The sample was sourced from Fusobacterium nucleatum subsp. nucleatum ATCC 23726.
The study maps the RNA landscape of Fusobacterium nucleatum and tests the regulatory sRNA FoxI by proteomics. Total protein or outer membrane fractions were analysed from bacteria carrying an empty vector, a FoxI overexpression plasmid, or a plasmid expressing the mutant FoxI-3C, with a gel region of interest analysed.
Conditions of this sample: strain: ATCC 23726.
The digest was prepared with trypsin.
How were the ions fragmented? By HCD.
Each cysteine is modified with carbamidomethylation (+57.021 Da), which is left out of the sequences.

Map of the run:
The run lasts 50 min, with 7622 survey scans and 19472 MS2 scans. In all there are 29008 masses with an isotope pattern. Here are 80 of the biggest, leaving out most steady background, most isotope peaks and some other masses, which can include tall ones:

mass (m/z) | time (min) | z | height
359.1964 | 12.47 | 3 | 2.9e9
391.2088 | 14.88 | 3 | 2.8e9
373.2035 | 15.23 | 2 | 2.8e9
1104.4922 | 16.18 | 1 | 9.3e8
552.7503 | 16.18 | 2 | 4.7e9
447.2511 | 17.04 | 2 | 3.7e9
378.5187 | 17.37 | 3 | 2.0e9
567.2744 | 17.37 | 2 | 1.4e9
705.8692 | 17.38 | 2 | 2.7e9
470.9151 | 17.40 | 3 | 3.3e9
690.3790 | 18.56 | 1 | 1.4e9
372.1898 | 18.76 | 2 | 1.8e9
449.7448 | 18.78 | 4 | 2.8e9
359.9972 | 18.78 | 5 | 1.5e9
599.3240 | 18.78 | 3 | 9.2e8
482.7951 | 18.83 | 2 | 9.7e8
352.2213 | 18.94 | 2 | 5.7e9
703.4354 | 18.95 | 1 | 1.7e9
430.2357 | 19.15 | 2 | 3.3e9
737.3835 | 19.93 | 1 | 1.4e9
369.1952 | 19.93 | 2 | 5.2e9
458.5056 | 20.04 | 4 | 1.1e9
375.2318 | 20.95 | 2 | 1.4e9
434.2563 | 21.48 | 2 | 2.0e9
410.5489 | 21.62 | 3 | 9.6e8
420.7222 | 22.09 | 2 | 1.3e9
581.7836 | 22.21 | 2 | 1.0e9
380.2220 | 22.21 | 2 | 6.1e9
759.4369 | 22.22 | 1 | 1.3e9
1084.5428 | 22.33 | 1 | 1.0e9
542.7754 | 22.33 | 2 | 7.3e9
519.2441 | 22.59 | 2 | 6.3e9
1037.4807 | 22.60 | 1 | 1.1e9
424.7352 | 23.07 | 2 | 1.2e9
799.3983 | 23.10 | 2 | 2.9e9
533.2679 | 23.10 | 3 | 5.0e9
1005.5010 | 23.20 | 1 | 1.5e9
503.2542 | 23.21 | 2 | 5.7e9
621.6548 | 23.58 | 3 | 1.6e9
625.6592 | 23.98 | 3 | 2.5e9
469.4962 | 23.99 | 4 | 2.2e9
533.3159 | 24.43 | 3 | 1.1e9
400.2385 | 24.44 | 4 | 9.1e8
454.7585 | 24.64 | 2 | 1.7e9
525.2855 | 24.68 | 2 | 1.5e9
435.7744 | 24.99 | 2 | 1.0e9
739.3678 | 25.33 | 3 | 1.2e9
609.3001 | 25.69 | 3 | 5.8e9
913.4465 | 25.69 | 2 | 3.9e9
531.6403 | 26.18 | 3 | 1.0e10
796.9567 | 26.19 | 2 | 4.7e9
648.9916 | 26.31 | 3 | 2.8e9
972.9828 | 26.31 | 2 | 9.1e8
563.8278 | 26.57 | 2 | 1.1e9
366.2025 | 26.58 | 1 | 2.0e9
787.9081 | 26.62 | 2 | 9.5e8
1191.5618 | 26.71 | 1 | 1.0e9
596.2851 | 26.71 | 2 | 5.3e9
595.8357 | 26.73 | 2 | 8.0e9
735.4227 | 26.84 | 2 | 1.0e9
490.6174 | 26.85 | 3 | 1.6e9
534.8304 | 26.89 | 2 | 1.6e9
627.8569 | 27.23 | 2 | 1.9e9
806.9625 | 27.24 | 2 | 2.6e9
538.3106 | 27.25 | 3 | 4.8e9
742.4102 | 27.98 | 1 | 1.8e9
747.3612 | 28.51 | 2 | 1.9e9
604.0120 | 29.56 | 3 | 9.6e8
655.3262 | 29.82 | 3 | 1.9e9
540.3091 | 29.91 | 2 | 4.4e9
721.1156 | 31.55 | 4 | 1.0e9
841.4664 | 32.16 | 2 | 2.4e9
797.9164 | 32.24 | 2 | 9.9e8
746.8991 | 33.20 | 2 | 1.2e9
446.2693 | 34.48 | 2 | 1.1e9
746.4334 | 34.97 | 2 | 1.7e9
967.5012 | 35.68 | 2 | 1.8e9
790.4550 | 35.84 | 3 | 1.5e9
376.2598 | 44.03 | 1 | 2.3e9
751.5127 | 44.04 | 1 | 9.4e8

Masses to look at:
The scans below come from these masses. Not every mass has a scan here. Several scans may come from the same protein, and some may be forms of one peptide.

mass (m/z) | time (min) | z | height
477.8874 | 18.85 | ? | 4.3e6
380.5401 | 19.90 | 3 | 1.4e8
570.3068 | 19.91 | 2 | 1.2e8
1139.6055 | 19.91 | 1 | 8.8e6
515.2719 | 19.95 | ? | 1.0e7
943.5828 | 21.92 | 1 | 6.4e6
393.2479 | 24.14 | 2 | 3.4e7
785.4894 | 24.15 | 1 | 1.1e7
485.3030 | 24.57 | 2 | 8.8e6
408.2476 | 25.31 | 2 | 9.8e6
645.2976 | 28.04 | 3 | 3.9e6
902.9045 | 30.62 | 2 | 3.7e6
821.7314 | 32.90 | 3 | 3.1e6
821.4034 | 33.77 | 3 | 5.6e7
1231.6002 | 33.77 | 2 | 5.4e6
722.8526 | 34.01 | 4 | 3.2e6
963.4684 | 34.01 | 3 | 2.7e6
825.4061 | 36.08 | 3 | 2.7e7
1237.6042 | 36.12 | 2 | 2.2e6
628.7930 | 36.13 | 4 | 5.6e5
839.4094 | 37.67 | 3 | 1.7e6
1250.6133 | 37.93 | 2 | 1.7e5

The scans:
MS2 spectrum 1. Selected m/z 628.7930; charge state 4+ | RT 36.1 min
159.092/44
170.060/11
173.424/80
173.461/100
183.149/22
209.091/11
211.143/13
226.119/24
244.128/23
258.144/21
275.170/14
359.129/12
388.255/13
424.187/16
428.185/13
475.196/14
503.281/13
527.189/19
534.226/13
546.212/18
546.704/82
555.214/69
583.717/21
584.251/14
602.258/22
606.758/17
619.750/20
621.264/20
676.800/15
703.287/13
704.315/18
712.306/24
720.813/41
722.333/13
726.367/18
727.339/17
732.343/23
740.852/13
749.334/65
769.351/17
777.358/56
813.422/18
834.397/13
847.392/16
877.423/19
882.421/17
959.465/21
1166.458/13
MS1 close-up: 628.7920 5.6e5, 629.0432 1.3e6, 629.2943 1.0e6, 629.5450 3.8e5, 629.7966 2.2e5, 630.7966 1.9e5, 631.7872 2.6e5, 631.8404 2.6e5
ID: unidentified

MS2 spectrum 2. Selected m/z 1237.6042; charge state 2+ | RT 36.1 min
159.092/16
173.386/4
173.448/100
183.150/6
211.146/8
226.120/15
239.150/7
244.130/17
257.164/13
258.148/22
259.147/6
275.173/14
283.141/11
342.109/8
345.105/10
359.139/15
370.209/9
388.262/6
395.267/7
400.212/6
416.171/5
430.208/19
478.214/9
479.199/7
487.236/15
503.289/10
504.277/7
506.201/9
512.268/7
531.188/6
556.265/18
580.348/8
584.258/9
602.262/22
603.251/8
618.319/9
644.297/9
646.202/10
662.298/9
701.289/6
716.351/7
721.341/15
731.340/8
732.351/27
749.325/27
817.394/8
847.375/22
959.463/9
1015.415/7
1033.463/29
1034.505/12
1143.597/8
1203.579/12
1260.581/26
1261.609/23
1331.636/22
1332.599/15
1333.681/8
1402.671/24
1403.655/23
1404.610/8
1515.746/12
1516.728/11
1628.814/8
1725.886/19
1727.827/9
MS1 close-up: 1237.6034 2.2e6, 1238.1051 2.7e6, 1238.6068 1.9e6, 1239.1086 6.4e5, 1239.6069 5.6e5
ID: DKWGDFPIIAAGGIWDNDDIQK
Probability: 0.99
Could also be: n/a
Protein: Oxidoreductase, 2-nitropropane dioxygenase family protein (HMPREF0397_0307, D5RAS2)
Fragment matches:
159.092: imm W
183.150: int. PI-CO
211.146: int. PI
226.120: b2-H2O
244.130: b2
257.164: y2-H2O
258.148: y2-NH3
275.173: y2
345.105: int. DND
359.139: int. WGD
388.262: y3
395.267: int. PIIA
430.208: b3
487.236: b4
503.289: y4
531.188: int. WDND
584.258: b5-H2O
602.262: b5
618.319: y5
732.351: y6
749.325: b6
847.375: y7
959.463: b8
1033.463: y8
1143.597: b10
1203.579: y10
1260.581: y11
1331.636: y12
1402.671: y13
1515.746: y14
1628.814: y15
1725.886: y16

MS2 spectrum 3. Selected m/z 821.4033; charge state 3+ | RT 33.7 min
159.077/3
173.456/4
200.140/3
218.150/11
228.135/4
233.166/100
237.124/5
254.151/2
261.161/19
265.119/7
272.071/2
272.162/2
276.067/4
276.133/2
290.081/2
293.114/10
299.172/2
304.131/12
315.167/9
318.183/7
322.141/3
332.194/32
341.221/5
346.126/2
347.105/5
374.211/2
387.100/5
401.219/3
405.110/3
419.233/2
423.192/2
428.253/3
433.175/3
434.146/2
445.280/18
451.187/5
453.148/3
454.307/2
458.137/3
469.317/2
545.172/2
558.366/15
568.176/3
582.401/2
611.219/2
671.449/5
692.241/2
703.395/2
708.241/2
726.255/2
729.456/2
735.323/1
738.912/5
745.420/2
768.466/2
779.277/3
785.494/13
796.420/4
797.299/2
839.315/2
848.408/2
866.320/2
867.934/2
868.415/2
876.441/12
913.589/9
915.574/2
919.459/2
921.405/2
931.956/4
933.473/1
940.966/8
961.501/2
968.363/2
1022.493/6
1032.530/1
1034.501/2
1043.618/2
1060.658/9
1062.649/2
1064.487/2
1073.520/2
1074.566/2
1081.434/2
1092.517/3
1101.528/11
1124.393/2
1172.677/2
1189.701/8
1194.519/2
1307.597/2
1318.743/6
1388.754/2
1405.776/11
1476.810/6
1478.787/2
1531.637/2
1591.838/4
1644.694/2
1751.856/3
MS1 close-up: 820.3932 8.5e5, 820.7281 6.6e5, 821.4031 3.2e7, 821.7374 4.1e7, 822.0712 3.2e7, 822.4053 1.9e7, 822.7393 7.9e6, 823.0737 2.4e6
ID: FIGTYECDASEEFKNILINAK
Probability: 0.99
Could also be: n/a
Protein: Oxidoreductase, 2-nitropropane dioxygenase family protein (HMPREF0397_0307, D5RAS2)
Fragment matches:
159.077: int. GT
200.140: y2-H2O
218.150: y2
228.135: int. NI
233.166: a2
237.124: int. TY-CO
254.151: int. IGT-H2O
261.161: b2
265.119: int. TY
272.071: int. EC-H2O
272.162: int. IGT
276.067: int. CD
290.081: int. EC
293.114: int. YE
299.172: int. INA
304.131: int. GTY-H2O
315.167: y3-NH3
318.183: b3
322.141: int. GTY
332.194: y3
341.221: int. NIL
346.126: int. SEE
347.105: int. CDA
387.100: int. ECD-H2O
401.219: b4-H2O
405.110: int. ECD
419.233: b4
428.253: y4-NH3
445.280: y4
451.187: int. GTYE
453.148: int. YEC
454.307: int. NILI
469.317: int. KNIL
558.366: y5
568.176: int. YECD
671.449: y6
703.395: y12++
738.912: y13++
768.466: y7-NH3
785.494: y7
796.420: y14++
867.934: y15-NH3++
876.441: y15++
913.589: y8
931.956: y16-H2O++
940.966: y16++
1022.493: y17++
1060.658: y9
1092.517: y19-H2O++
1101.528: y19++
1172.677: y10-NH3
1189.701: y10
1318.743: y11
1388.754: y12-NH3
1405.776: y12
1476.810: y13
1591.838: y14
1751.856: y15

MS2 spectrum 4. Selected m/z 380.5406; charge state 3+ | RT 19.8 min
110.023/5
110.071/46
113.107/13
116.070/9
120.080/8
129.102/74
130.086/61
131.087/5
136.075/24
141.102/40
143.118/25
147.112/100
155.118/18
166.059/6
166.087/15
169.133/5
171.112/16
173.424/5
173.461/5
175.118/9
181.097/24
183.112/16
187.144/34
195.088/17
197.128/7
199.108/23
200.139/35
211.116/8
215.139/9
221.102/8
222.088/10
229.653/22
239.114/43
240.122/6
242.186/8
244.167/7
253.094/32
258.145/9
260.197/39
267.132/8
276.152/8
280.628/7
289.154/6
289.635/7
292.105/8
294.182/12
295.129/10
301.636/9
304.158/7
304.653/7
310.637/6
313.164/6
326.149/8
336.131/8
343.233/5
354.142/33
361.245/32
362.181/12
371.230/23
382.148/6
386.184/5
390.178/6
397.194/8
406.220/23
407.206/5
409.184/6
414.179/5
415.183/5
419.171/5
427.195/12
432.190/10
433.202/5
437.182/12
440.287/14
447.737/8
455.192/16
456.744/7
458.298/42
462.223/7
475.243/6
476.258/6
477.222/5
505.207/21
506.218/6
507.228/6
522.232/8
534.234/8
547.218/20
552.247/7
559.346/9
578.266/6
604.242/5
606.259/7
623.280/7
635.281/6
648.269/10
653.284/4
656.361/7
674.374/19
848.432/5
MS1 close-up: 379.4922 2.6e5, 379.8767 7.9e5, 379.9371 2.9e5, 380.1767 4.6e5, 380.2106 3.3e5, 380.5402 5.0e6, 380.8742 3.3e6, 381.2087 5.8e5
ID: NLTHDTPTIK
Probability: 0.99
Could also be: n/a
Protein: Oxidoreductase, 2-nitropropane dioxygenase family protein (HMPREF0397_0307, D5RAS2)
Fragment matches:
110.071: imm H
129.102: y1-H2O
130.086: y1-NH3
131.087: y1-NH3 isotope
147.112: y1
200.139: a2
229.653: y4++
242.186: y2-H2O
260.197: y2
336.131: int. THD-H2O
343.233: y3-H2O
354.142: int. THD
361.245: y3
406.220: y7++
415.183: int. DTPT
440.287: y4-H2O
447.737: y8-H2O++
455.192: int. THDT
456.744: y8++
458.298: y4
559.346: y5
656.361: y6-H2O
674.374: y6

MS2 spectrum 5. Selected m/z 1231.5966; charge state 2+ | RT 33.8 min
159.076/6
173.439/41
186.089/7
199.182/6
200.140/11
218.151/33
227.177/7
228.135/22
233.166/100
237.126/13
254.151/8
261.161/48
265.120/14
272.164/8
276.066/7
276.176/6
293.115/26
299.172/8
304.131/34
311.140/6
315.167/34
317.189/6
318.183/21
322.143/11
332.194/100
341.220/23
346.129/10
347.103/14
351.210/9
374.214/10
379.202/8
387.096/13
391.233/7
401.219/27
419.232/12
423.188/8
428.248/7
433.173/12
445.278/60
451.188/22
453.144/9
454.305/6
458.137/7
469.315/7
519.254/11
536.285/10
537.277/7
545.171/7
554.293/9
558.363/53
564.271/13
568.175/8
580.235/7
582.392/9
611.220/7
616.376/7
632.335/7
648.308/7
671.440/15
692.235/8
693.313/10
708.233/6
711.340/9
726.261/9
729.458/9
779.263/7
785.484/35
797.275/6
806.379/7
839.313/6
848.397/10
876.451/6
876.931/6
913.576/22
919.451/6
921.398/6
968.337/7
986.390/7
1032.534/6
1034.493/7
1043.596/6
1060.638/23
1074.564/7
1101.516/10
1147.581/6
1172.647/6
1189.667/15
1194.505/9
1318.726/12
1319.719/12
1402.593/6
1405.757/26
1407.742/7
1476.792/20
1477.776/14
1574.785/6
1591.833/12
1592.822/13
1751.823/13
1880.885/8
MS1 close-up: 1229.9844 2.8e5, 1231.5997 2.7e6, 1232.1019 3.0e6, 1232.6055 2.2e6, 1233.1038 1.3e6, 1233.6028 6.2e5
The same neutral mass as scan 3, at another charge and at about the same time. The peaks in common include scan 3's y8, y9, y11, y12, y13, y14, y15++ and y19++.
ID: FIGTYECDASEEFKNILINAK
Probability: 0.99
Could also be: n/a
Protein: Oxidoreductase, 2-nitropropane dioxygenase family protein (HMPREF0397_0307, D5RAS2)
Fragment matches:
159.076: int. GT
199.182: int. IL-CO
200.140: y2-H2O
218.151: y2
227.177: int. IL
228.135: int. NI
233.166: a2
261.161: b2
265.120: int. TY
276.066: int. CD
293.115: int. YE
299.172: int. INA
315.167: y3-NH3
318.183: b3
332.194: y3
341.220: int. NIL
347.103: int. CDA
391.233: a4
401.219: b4-H2O
419.232: b4
428.248: y4-NH3
445.278: y4
453.144: int. YEC
454.305: int. NILI
469.315: int. KNIL
519.254: int. EFKN
558.363: y5
564.271: b5-H2O
671.440: y6
693.313: b6-H2O
711.340: b6
785.484: y7
876.451: y15++
913.576: y8
986.390: b8
1060.638: y9
1101.516: y19++
1172.647: y10-NH3
1318.726: y11
1319.719: y11 isotope
1405.757: y12
1476.792: y13
1574.785: y14-NH3
1591.833: y14
1880.885: y16

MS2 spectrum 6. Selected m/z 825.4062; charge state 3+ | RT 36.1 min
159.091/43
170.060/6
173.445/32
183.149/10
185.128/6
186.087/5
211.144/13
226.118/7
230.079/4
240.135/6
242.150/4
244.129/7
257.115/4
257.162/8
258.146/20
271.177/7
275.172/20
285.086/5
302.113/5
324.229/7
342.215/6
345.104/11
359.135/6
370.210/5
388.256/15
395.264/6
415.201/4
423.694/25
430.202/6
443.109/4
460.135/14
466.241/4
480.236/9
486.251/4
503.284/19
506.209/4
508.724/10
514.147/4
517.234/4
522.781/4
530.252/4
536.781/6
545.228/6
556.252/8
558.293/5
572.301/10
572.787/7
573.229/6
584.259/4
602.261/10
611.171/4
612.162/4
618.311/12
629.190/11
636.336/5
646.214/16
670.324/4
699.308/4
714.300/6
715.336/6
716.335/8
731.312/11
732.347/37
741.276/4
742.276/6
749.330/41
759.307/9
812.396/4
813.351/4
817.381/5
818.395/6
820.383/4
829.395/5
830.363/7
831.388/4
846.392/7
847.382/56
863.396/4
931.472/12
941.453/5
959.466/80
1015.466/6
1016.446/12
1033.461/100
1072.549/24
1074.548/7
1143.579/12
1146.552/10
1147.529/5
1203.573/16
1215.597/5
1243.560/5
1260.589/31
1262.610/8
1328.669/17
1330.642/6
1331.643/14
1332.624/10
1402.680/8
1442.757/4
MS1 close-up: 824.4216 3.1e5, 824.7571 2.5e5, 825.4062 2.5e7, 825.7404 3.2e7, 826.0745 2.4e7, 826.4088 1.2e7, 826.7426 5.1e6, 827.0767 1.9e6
The same neutral mass as scan 2, at another charge and at about the same time. The peaks in common include that scan's y5, y6, y7, y8, y10, y11, y12 and y13.
ID: DKWGDFPIIAAGGIWDNDDIQK
Probability: 0.99
Could also be: n/a
Protein: Oxidoreductase, 2-nitropropane dioxygenase family protein (HMPREF0397_0307, D5RAS2)
Fragment matches:
159.091: imm W
183.149: int. PI-CO
185.128: int. IA
186.087: int. AGG
211.144: int. PI
226.118: b2-H2O
230.079: int. DN
242.150: int. IQ
244.129: b2
257.162: y2-H2O
258.146: y2-NH3
275.172: y2
302.113: int. WD
324.229: int. PII
345.104: int. DND
359.135: int. WGD
388.256: y3
395.264: int. PIIA
415.201: int. IWD
423.694: b7++
430.202: b3
460.135: int. DNDD
480.236: b8++
486.251: y4-NH3
503.284: y4
506.209: int. WGDF
508.724: y8-NH3++
517.234: y8++
536.781: b9++
572.301: b10++
602.261: b5
618.311: y5
636.336: b12++
715.336: y6-NH3
731.312: b6-H2O
732.347: y6
749.330: b6
830.363: y7-NH3
846.392: b7
847.382: y7
931.472: a8
941.453: b8-H2O
959.466: b8
1015.466: y8-H2O
1016.446: y8-NH3
1033.461: y8
1072.549: b9
1143.579: b10
1146.552: y9
1203.573: y10
1243.560: y11-NH3
1260.589: y11
1328.669: b13
1331.643: y12
1402.680: y13

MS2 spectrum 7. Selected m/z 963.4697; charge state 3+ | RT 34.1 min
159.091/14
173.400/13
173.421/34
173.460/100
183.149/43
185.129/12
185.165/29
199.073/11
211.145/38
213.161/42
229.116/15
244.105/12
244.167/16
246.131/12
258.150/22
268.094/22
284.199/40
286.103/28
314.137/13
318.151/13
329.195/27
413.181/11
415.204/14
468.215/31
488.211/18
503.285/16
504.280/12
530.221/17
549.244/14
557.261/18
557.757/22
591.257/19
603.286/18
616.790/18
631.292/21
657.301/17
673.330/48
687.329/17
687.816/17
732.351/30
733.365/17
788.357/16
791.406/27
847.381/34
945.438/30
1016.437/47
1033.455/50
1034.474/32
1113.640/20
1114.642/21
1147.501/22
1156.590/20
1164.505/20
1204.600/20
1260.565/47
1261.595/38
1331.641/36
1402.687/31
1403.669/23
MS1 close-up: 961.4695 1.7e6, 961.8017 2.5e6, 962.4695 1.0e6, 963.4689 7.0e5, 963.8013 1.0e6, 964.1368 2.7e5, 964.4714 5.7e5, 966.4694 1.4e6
Relative to scan 6, this peptide measures about 414.19 Da heavier. The peaks in common include scan 6's y4, y6, y7, y8, y12 and y13. Shifted by that mass, divided by the ion's charge: that scan's b5 to 1016.437 (b8 here), b7 to 1260.565 (b10 here), b8++ to 687.329 (b11++ here).
ID: EERDKWGDFPIIAAGGIWDNDDIQK
Probability: 0.90
Could also be: n/a
Protein: Oxidoreductase, 2-nitropropane dioxygenase family protein (HMPREF0397_0307, D5RAS2)
Fragment matches:
159.091: imm W
258.150: y2-NH3
503.285: y4
530.221: b4
657.301: y12-H2O++
687.329: b11++
732.351: y6
847.381: y7
1016.437: b8
1033.455: y8
1260.565: b10
1331.641: y12
1402.687: y13

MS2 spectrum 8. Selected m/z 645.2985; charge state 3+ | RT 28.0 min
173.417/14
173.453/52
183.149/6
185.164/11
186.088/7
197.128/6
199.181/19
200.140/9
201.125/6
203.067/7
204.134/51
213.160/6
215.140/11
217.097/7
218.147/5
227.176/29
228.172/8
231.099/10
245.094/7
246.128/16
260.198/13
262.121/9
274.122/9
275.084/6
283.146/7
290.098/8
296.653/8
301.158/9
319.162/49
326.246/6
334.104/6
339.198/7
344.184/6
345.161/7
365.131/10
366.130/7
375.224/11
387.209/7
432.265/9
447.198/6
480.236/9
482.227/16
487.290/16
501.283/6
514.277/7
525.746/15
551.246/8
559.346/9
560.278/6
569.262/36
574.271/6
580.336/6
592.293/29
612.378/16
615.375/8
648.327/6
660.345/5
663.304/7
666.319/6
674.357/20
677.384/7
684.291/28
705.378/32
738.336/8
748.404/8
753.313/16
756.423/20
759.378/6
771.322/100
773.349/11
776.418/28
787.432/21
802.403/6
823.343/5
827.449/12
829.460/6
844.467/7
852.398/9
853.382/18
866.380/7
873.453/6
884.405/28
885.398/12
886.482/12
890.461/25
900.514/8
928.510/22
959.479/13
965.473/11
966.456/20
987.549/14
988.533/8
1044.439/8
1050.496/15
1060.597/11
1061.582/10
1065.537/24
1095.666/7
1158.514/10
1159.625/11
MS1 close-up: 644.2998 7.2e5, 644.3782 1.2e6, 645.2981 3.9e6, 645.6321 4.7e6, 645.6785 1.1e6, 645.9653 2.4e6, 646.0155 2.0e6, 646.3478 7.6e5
ID: KVGFCIANCLSDSYN[Deamidated]GK
Probability: 0.99
Could also be: n/a
Protein: Oxidoreductase, 2-nitropropane dioxygenase family protein (HMPREF0397_0307, D5RAS2)
Fragment matches:
186.088: int. AN
201.125: int. LS
203.067: int. SD
204.134: y2
228.172: b2
246.128: int. CI-CO
274.122: int. CI
275.084: int. NC
290.098: int. SDS
296.653: b5++
319.162: y3
344.184: b6-H2O++
345.161: int. CIA
365.131: int. GFC
366.130: int. DSY
432.265: b4
482.227: y4
525.746: b9++
551.246: y5-H2O
569.262: y5
592.293: b5
677.384: a6
684.291: y6
705.378: b6
753.313: y7-H2O
771.322: y7
776.418: b7
884.405: y8
885.398: b16-H2O++
890.461: b8
1044.439: y9
1050.496: b9

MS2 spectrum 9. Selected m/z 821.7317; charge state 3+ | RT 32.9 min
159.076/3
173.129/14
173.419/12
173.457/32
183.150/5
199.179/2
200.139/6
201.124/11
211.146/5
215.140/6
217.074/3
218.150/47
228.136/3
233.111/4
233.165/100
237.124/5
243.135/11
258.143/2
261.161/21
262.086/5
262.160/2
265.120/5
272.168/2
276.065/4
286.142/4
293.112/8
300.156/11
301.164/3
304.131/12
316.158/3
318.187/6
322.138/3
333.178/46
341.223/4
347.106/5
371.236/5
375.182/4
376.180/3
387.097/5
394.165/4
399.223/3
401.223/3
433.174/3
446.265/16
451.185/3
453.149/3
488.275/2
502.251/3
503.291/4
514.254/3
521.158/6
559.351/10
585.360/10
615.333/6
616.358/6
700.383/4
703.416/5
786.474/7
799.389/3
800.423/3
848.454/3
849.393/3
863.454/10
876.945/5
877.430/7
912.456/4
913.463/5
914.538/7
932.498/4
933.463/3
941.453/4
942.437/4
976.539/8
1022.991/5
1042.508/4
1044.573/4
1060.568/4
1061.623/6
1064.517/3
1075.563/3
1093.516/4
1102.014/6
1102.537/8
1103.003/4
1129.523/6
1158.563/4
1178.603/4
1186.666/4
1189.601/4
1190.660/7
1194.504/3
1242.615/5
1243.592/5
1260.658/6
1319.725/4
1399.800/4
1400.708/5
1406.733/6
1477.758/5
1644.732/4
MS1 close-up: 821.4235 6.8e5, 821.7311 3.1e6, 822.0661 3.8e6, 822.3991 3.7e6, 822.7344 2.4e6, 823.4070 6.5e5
Relative to scan 3, the neutral mass is about 0.99 Da heavier. The peaks in common include scan 3's b2, b3 and y2. Moved by the same mass: scan 3's y3 to 333.178, y4 to 446.265, y5 to 559.351, y7 to 786.474, y9 to 1061.623.
ID: FIGTYECDASEEFKNILIN[Deamidated]AK
Probability: 0.99
Could also be: n/a
Protein: Oxidoreductase, 2-nitropropane dioxygenase family protein (HMPREF0397_0307, D5RAS2)
Fragment matches:
159.076: int. GT
200.139: y2-H2O
201.124: y2-NH3
218.150: y2
228.136: int. NI
233.165: a2
237.124: int. TY-CO
261.161: b2
265.120: int. TY
276.065: int. CD
293.112: int. YE
300.156: int. IN[Deamidated]A
318.187: b3
333.178: y3
347.106: int. CDA
394.165: int. TYE
401.223: b4-H2O
446.265: y4
451.185: int. GTYE
453.149: int. YEC
559.351: y5
786.474: y7
876.945: y15++
941.453: y16++
1022.991: y17++
1061.623: y9
1064.517: y18-H2O++
1093.516: y19-NH3++
1102.014: y19++
1158.563: y20++
1190.660: y10
1319.725: y11
1406.733: y12

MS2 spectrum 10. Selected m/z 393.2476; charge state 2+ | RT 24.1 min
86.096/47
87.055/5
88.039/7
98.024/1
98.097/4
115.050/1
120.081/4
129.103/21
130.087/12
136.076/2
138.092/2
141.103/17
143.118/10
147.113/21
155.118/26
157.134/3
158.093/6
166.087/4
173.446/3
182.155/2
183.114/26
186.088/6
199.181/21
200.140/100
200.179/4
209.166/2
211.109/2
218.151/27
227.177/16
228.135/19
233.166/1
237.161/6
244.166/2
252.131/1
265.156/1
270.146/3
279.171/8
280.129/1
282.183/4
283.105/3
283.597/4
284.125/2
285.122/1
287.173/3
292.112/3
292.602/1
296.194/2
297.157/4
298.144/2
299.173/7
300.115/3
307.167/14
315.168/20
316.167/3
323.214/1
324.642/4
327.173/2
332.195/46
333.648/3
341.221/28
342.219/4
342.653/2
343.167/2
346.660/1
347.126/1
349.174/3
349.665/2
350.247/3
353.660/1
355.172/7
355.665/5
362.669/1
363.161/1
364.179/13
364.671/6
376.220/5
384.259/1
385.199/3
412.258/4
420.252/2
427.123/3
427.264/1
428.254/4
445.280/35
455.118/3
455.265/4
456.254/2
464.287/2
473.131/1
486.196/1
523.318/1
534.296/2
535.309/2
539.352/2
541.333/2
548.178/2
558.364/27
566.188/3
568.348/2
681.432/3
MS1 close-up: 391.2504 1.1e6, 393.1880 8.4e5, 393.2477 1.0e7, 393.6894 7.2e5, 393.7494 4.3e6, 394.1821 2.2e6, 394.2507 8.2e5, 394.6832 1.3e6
Relative to scan 5, the neutral mass is about 1676.70 Da lighter. Shared peaks include scan 5's y2, y3, y4 and y5.
ID: NILINAK
Probability: 0.95
Could also be: n/a
Protein: Oxidoreductase, 2-nitropropane dioxygenase family protein (HMPREF0397_0307, D5RAS2)
Fragment matches:
86.096: imm L/I
87.055: a1
129.103: y1-H2O
130.087: y1-NH3
147.113: y1
158.093: int. NA-CO
186.088: int. NA
199.181: int. IL-CO
200.140: a2
211.109: b2-NH3
218.151: y2
227.177: int. IL
228.135: b2
299.173: int. INA
315.168: y3-NH3
332.195: y3
341.221: b3
412.258: int. LINA
428.254: y4-NH3
445.280: y4
541.333: y5-NH3
558.364: y5
568.348: b5

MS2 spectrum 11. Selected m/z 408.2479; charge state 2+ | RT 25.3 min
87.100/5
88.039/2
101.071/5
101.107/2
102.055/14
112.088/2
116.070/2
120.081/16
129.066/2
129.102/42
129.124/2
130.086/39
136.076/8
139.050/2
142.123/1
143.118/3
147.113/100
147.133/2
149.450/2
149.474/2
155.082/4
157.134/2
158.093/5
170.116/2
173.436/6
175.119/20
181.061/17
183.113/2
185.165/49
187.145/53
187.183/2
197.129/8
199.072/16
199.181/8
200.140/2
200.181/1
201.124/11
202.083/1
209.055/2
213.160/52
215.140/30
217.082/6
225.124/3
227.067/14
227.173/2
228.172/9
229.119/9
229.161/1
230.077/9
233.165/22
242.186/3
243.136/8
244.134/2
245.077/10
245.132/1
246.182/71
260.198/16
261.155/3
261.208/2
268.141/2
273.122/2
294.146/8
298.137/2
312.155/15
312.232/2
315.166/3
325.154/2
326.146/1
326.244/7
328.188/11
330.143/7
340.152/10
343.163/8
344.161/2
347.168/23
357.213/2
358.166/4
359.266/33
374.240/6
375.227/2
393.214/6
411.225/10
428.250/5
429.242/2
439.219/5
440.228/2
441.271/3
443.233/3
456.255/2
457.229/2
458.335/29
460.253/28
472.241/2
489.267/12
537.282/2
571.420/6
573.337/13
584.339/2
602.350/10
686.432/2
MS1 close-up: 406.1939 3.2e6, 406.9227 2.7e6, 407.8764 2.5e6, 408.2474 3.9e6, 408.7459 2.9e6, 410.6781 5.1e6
ID: EDIVIVK
Probability: 0.99
Could also be: n/a
Protein: Oxidoreductase, 2-nitropropane dioxygenase family protein (HMPREF0397_0307, D5RAS2)
Fragment matches:
88.039: imm D
101.107: imm K
102.055: a1
129.102: y1-H2O
130.086: y1-NH3
147.113: y1
217.082: a2
227.067: b2-H2O
228.172: y2-H2O
245.077: b2
246.182: y2
312.232: int. VIV
326.244: int. IVI
328.188: int. DIV
340.152: b3-H2O
358.166: b3
359.266: y3
439.219: b4-H2O
441.271: int. DIVI
457.229: b4
458.335: y4
571.420: y5

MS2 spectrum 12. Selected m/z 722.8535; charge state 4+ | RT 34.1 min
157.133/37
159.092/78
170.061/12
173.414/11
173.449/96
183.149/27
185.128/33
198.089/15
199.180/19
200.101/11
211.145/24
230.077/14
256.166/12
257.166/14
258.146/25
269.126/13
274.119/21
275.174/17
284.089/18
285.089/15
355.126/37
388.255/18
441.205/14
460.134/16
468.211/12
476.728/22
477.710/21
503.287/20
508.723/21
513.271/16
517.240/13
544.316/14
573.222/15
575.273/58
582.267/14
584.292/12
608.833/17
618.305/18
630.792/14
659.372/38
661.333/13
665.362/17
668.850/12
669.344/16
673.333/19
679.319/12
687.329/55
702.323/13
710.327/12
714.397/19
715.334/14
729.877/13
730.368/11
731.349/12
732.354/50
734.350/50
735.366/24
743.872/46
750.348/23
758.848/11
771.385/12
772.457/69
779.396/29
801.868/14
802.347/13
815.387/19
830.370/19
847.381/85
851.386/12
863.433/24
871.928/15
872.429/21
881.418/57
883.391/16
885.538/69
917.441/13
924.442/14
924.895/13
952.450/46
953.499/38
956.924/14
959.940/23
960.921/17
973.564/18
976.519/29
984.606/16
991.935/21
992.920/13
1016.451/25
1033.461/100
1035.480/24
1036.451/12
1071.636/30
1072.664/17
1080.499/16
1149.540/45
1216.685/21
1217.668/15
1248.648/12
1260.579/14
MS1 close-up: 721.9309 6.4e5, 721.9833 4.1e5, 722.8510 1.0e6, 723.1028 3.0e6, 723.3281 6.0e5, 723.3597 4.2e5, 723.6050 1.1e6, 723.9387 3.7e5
The same neutral mass as scan 7, at another charge and at about the same time. Recurring here: scan 7's b8, b10, b11++, y4, y6, y7 and y8.
ID: EERDKWGDFPIIAAGGIWDNDDIQK
Probability: 0.99
Could also be: n/a
Protein: Oxidoreductase, 2-nitropropane dioxygenase family protein (HMPREF0397_0307, D5RAS2)
Fragment matches:
159.092: imm W
256.166: int. IAA
258.146: y2-NH3
275.174: y2
388.255: y3
460.134: int. DNDD
503.287: y4
508.723: b8++
517.240: y8++
582.267: b9++
618.305: y5
630.792: b10++
687.329: b11++
715.334: y6-NH3
732.354: y6
735.366: b12-NH3++
743.872: b12++
779.396: b13++
847.381: y7
863.433: y16++
871.928: b16++
872.429: b16++ isotope
883.391: b7-H2O
1016.451: b8
1033.461: y8
1260.579: b10

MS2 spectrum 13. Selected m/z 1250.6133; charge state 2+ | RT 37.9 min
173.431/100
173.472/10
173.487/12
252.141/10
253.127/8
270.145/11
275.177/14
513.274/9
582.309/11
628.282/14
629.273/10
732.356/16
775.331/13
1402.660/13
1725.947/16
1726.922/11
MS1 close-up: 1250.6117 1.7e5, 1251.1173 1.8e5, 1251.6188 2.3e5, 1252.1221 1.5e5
ID: [Delta:H(2)C(2)]-DKWGDFPIIAAGGIWDNDDIQK
Probability: 0.40
Could also be: none of these 0.60
Protein: Oxidoreductase, 2-nitropropane dioxygenase family protein (HMPREF0397_0307, D5RAS2), if the peptide is right
Fragment matches:
270.145: b2
628.282: b5
732.356: y6
775.331: b6
1402.660: y13

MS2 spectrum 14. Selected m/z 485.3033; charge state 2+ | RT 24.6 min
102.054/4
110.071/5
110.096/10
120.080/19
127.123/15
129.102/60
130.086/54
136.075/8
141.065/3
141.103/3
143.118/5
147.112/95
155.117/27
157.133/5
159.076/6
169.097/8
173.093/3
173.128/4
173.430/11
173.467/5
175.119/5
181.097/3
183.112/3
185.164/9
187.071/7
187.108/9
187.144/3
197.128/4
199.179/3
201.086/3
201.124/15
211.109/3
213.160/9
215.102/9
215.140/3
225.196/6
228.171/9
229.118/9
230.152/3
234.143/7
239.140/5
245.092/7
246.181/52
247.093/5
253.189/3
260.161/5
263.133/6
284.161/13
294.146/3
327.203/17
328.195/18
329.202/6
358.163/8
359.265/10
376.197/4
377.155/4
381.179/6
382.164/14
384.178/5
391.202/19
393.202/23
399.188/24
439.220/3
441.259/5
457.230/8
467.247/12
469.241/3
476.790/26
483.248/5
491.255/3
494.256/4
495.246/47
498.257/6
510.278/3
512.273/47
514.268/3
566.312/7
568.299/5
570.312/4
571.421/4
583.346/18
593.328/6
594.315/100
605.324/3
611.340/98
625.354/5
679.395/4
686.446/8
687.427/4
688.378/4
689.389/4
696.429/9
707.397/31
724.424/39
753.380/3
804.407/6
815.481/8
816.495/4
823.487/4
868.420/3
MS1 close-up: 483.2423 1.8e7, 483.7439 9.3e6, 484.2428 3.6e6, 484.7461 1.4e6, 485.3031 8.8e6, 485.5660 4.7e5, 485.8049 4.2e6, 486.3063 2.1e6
Relative to scan 11, the neutral mass is about 154.11 Da heavier. Shared peaks include that scan's y1, y2, y3 and y5. Shifted by that mass: that scan's b2 to 399.188 (b3 here), b3 to 512.273 (b4 here), b4 to 611.340 (b5 here).
ID: [Delta:H(2)C(2)]-KEDIVIVK
Probability: 0.90
Could also be: n/a
Protein: Oxidoreductase, 2-nitropropane dioxygenase family protein (HMPREF0397_0307, D5RAS2)
Fragment matches:
102.054: imm E
127.123: a1
129.102: y1-H2O
130.086: y1-NH3
147.112: y1
155.117: b1
185.164: int. IV-CO
201.124: int. DI-CO
213.160: int. IV
228.171: y2-H2O
229.118: int. DI
246.181: y2
284.161: b2
358.163: int. EDI
359.265: y3
381.179: b3-H2O
382.164: b3-NH3
399.188: b3
457.230: int. EDIV
476.790: prec-NH3++
494.256: b4-H2O
495.246: b4-NH3
512.273: b4
571.421: y5
583.346: a5
593.328: b5-H2O
594.315: b5-NH3
611.340: b5
686.446: y6
696.429: a6
707.397: b6-NH3
724.424: b6
815.481: y7
823.487: b7

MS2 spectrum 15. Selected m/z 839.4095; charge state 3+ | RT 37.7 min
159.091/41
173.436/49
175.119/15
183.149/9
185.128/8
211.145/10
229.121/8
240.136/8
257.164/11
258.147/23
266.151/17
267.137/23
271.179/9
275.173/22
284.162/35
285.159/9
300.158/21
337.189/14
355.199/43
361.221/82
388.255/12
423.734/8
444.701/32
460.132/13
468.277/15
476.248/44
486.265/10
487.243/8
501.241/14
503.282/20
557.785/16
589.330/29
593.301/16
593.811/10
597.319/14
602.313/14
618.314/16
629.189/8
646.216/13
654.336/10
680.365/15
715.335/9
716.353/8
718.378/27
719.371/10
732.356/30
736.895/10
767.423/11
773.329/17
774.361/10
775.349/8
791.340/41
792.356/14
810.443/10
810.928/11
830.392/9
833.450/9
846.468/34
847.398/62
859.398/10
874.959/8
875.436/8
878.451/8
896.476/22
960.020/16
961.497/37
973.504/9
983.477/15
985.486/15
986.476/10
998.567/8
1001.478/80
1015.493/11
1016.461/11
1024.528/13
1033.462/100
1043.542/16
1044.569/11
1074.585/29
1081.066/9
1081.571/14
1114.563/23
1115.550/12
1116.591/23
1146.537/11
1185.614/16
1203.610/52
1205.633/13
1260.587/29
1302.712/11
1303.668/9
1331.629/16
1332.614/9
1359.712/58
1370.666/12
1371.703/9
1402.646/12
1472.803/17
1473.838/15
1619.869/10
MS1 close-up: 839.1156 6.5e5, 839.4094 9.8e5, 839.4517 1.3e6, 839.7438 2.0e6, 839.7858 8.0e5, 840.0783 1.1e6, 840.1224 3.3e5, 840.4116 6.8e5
ID: [Acetyl]-DKWGDFPIIAAGGIWDNDDIQK
Probability: 0.45
Could also be: none of these 0.55
Protein: Oxidoreductase, 2-nitropropane dioxygenase family protein (HMPREF0397_0307, D5RAS2), if the peptide is right
Fragment matches:
159.091: imm W
257.164: y2-H2O
258.147: a2
275.173: y2
388.255: y3
444.701: b7++
460.132: int. DNDD
486.265: y4-NH3
501.241: b8++
503.282: y4
557.785: b9++
593.301: b10++
618.314: y5
715.335: y6-NH3
732.356: y6
773.329: b6-H2O
791.340: b6
983.477: b8-H2O
985.486: y18-H2O++
1001.478: b8
1033.462: y8
1114.563: b9
1146.537: y9
1185.614: b10
1260.587: y11
1331.629: y12
1370.666: b13
1402.646: y13

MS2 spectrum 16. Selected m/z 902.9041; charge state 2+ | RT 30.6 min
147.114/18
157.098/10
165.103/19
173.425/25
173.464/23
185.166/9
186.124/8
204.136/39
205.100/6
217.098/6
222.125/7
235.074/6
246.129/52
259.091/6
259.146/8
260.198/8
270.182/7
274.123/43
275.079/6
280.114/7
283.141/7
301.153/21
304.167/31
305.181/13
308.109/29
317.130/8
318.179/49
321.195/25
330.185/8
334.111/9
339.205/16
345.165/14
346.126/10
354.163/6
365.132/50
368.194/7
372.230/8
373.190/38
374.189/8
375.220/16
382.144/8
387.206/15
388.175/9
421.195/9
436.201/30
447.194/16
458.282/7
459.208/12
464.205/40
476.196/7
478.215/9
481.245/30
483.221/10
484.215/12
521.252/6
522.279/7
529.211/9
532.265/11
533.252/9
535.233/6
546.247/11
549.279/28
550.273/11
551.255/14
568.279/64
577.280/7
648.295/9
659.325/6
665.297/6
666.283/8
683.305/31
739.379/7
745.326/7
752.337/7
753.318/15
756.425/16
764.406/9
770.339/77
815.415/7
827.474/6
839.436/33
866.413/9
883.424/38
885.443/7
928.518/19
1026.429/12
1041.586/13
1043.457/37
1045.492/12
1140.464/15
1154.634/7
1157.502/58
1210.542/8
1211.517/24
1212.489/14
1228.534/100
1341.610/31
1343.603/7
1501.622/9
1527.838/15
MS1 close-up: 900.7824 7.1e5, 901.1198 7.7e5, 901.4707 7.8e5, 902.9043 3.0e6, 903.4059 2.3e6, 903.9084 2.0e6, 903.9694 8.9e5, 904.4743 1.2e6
ID: VGFCIANCLSDSYNGK
Probability: 0.99
Could also be: n/a
Protein: Oxidoreductase, 2-nitropropane dioxygenase family protein (HMPREF0397_0307, D5RAS2)
Fragment matches:
147.114: y1
157.098: b2
186.124: y2-H2O
204.136: y2
205.100: int. GF
246.129: int. CI-CO
274.123: int. CI
280.114: int. FC-CO
301.153: y3-NH3
304.167: b3
308.109: int. FC
318.179: y3
365.132: int. GFC
421.195: int. FCI
436.201: a4
459.208: int. CIAN
464.205: b4
478.215: int. GFCI
481.245: y4
550.273: y5-H2O
551.255: y5-NH3
568.279: y5
577.280: b5
665.297: y6-H2O
666.283: y6-NH3
683.305: y6
752.337: y7-H2O
753.318: y7-NH3
770.339: y7
883.424: y8
1026.429: y9-NH3
1043.457: y9
1140.464: y10-NH3
1157.502: y10
1210.542: y11-H2O
1211.517: y11-NH3
1228.534: y11
1341.610: y12

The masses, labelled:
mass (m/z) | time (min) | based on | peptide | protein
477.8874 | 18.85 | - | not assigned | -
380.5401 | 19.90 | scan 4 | NLTHDTPTIK | Oxidoreductase, 2-nitropropane dioxygenase family protein (D5RAS2)
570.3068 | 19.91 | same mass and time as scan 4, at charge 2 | NLTHDTPTIK | Oxidoreductase, 2-nitropropane dioxygenase family protein (D5RAS2)
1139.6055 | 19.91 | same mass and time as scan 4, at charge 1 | NLTHDTPTIK | Oxidoreductase, 2-nitropropane dioxygenase family protein (D5RAS2)
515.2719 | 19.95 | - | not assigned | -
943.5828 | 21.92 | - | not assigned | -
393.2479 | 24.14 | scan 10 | NILINAK | Oxidoreductase, 2-nitropropane dioxygenase family protein (D5RAS2)
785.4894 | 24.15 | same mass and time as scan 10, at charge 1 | NILINAK | Oxidoreductase, 2-nitropropane dioxygenase family protein (D5RAS2)
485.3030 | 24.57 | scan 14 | [Delta:H(2)C(2)]-KEDIVIVK | Oxidoreductase, 2-nitropropane dioxygenase family protein (D5RAS2)
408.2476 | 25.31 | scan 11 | EDIVIVK | Oxidoreductase, 2-nitropropane dioxygenase family protein (D5RAS2)
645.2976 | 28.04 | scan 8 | KVGFCIANCLSDSYN[Deamidated]GK | Oxidoreductase, 2-nitropropane dioxygenase family protein (D5RAS2)
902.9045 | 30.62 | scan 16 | VGFCIANCLSDSYNGK | Oxidoreductase, 2-nitropropane dioxygenase family protein (D5RAS2)
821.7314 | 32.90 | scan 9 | FIGTYECDASEEFKNILIN[Deamidated]AK | Oxidoreductase, 2-nitropropane dioxygenase family protein (D5RAS2)
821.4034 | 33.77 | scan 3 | FIGTYECDASEEFKNILINAK | Oxidoreductase, 2-nitropropane dioxygenase family protein (D5RAS2)
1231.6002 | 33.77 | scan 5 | FIGTYECDASEEFKNILINAK | Oxidoreductase, 2-nitropropane dioxygenase family protein (D5RAS2)
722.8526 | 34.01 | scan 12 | EERDKWGDFPIIAAGGIWDNDDIQK | Oxidoreductase, 2-nitropropane dioxygenase family protein (D5RAS2)
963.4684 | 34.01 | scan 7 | EERDKWGDFPIIAAGGIWDNDDIQK | Oxidoreductase, 2-nitropropane dioxygenase family protein (D5RAS2)
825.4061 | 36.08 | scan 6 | DKWGDFPIIAAGGIWDNDDIQK | Oxidoreductase, 2-nitropropane dioxygenase family protein (D5RAS2)
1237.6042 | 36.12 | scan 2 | DKWGDFPIIAAGGIWDNDDIQK | Oxidoreductase, 2-nitropropane dioxygenase family protein (D5RAS2)
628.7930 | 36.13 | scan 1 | not assigned | -
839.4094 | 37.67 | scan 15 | [Acetyl]-DKWGDFPIIAAGGIWDNDDIQK (only a guess) | Oxidoreductase, 2-nitropropane dioxygenase family protein (D5RAS2), if the peptide is right
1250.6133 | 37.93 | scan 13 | [Delta:H(2)C(2)]-DKWGDFPIIAAGGIWDNDDIQK (only a guess) | Oxidoreductase, 2-nitropropane dioxygenase family protein (D5RAS2), if the peptide is right

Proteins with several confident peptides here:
- Scans 2, 3, 4, 5, 6, 7, 8, 9, 10, 11, 12, 14 and 16: 9 peptides of Oxidoreductase, 2-nitropropane dioxygenase family protein (HMPREF0397_0307, D5RAS2). These scans cover residues 204-228, 243-271, 288-297 and 314-330 of its 382 residues. Scans 13 and 15 may belong here too.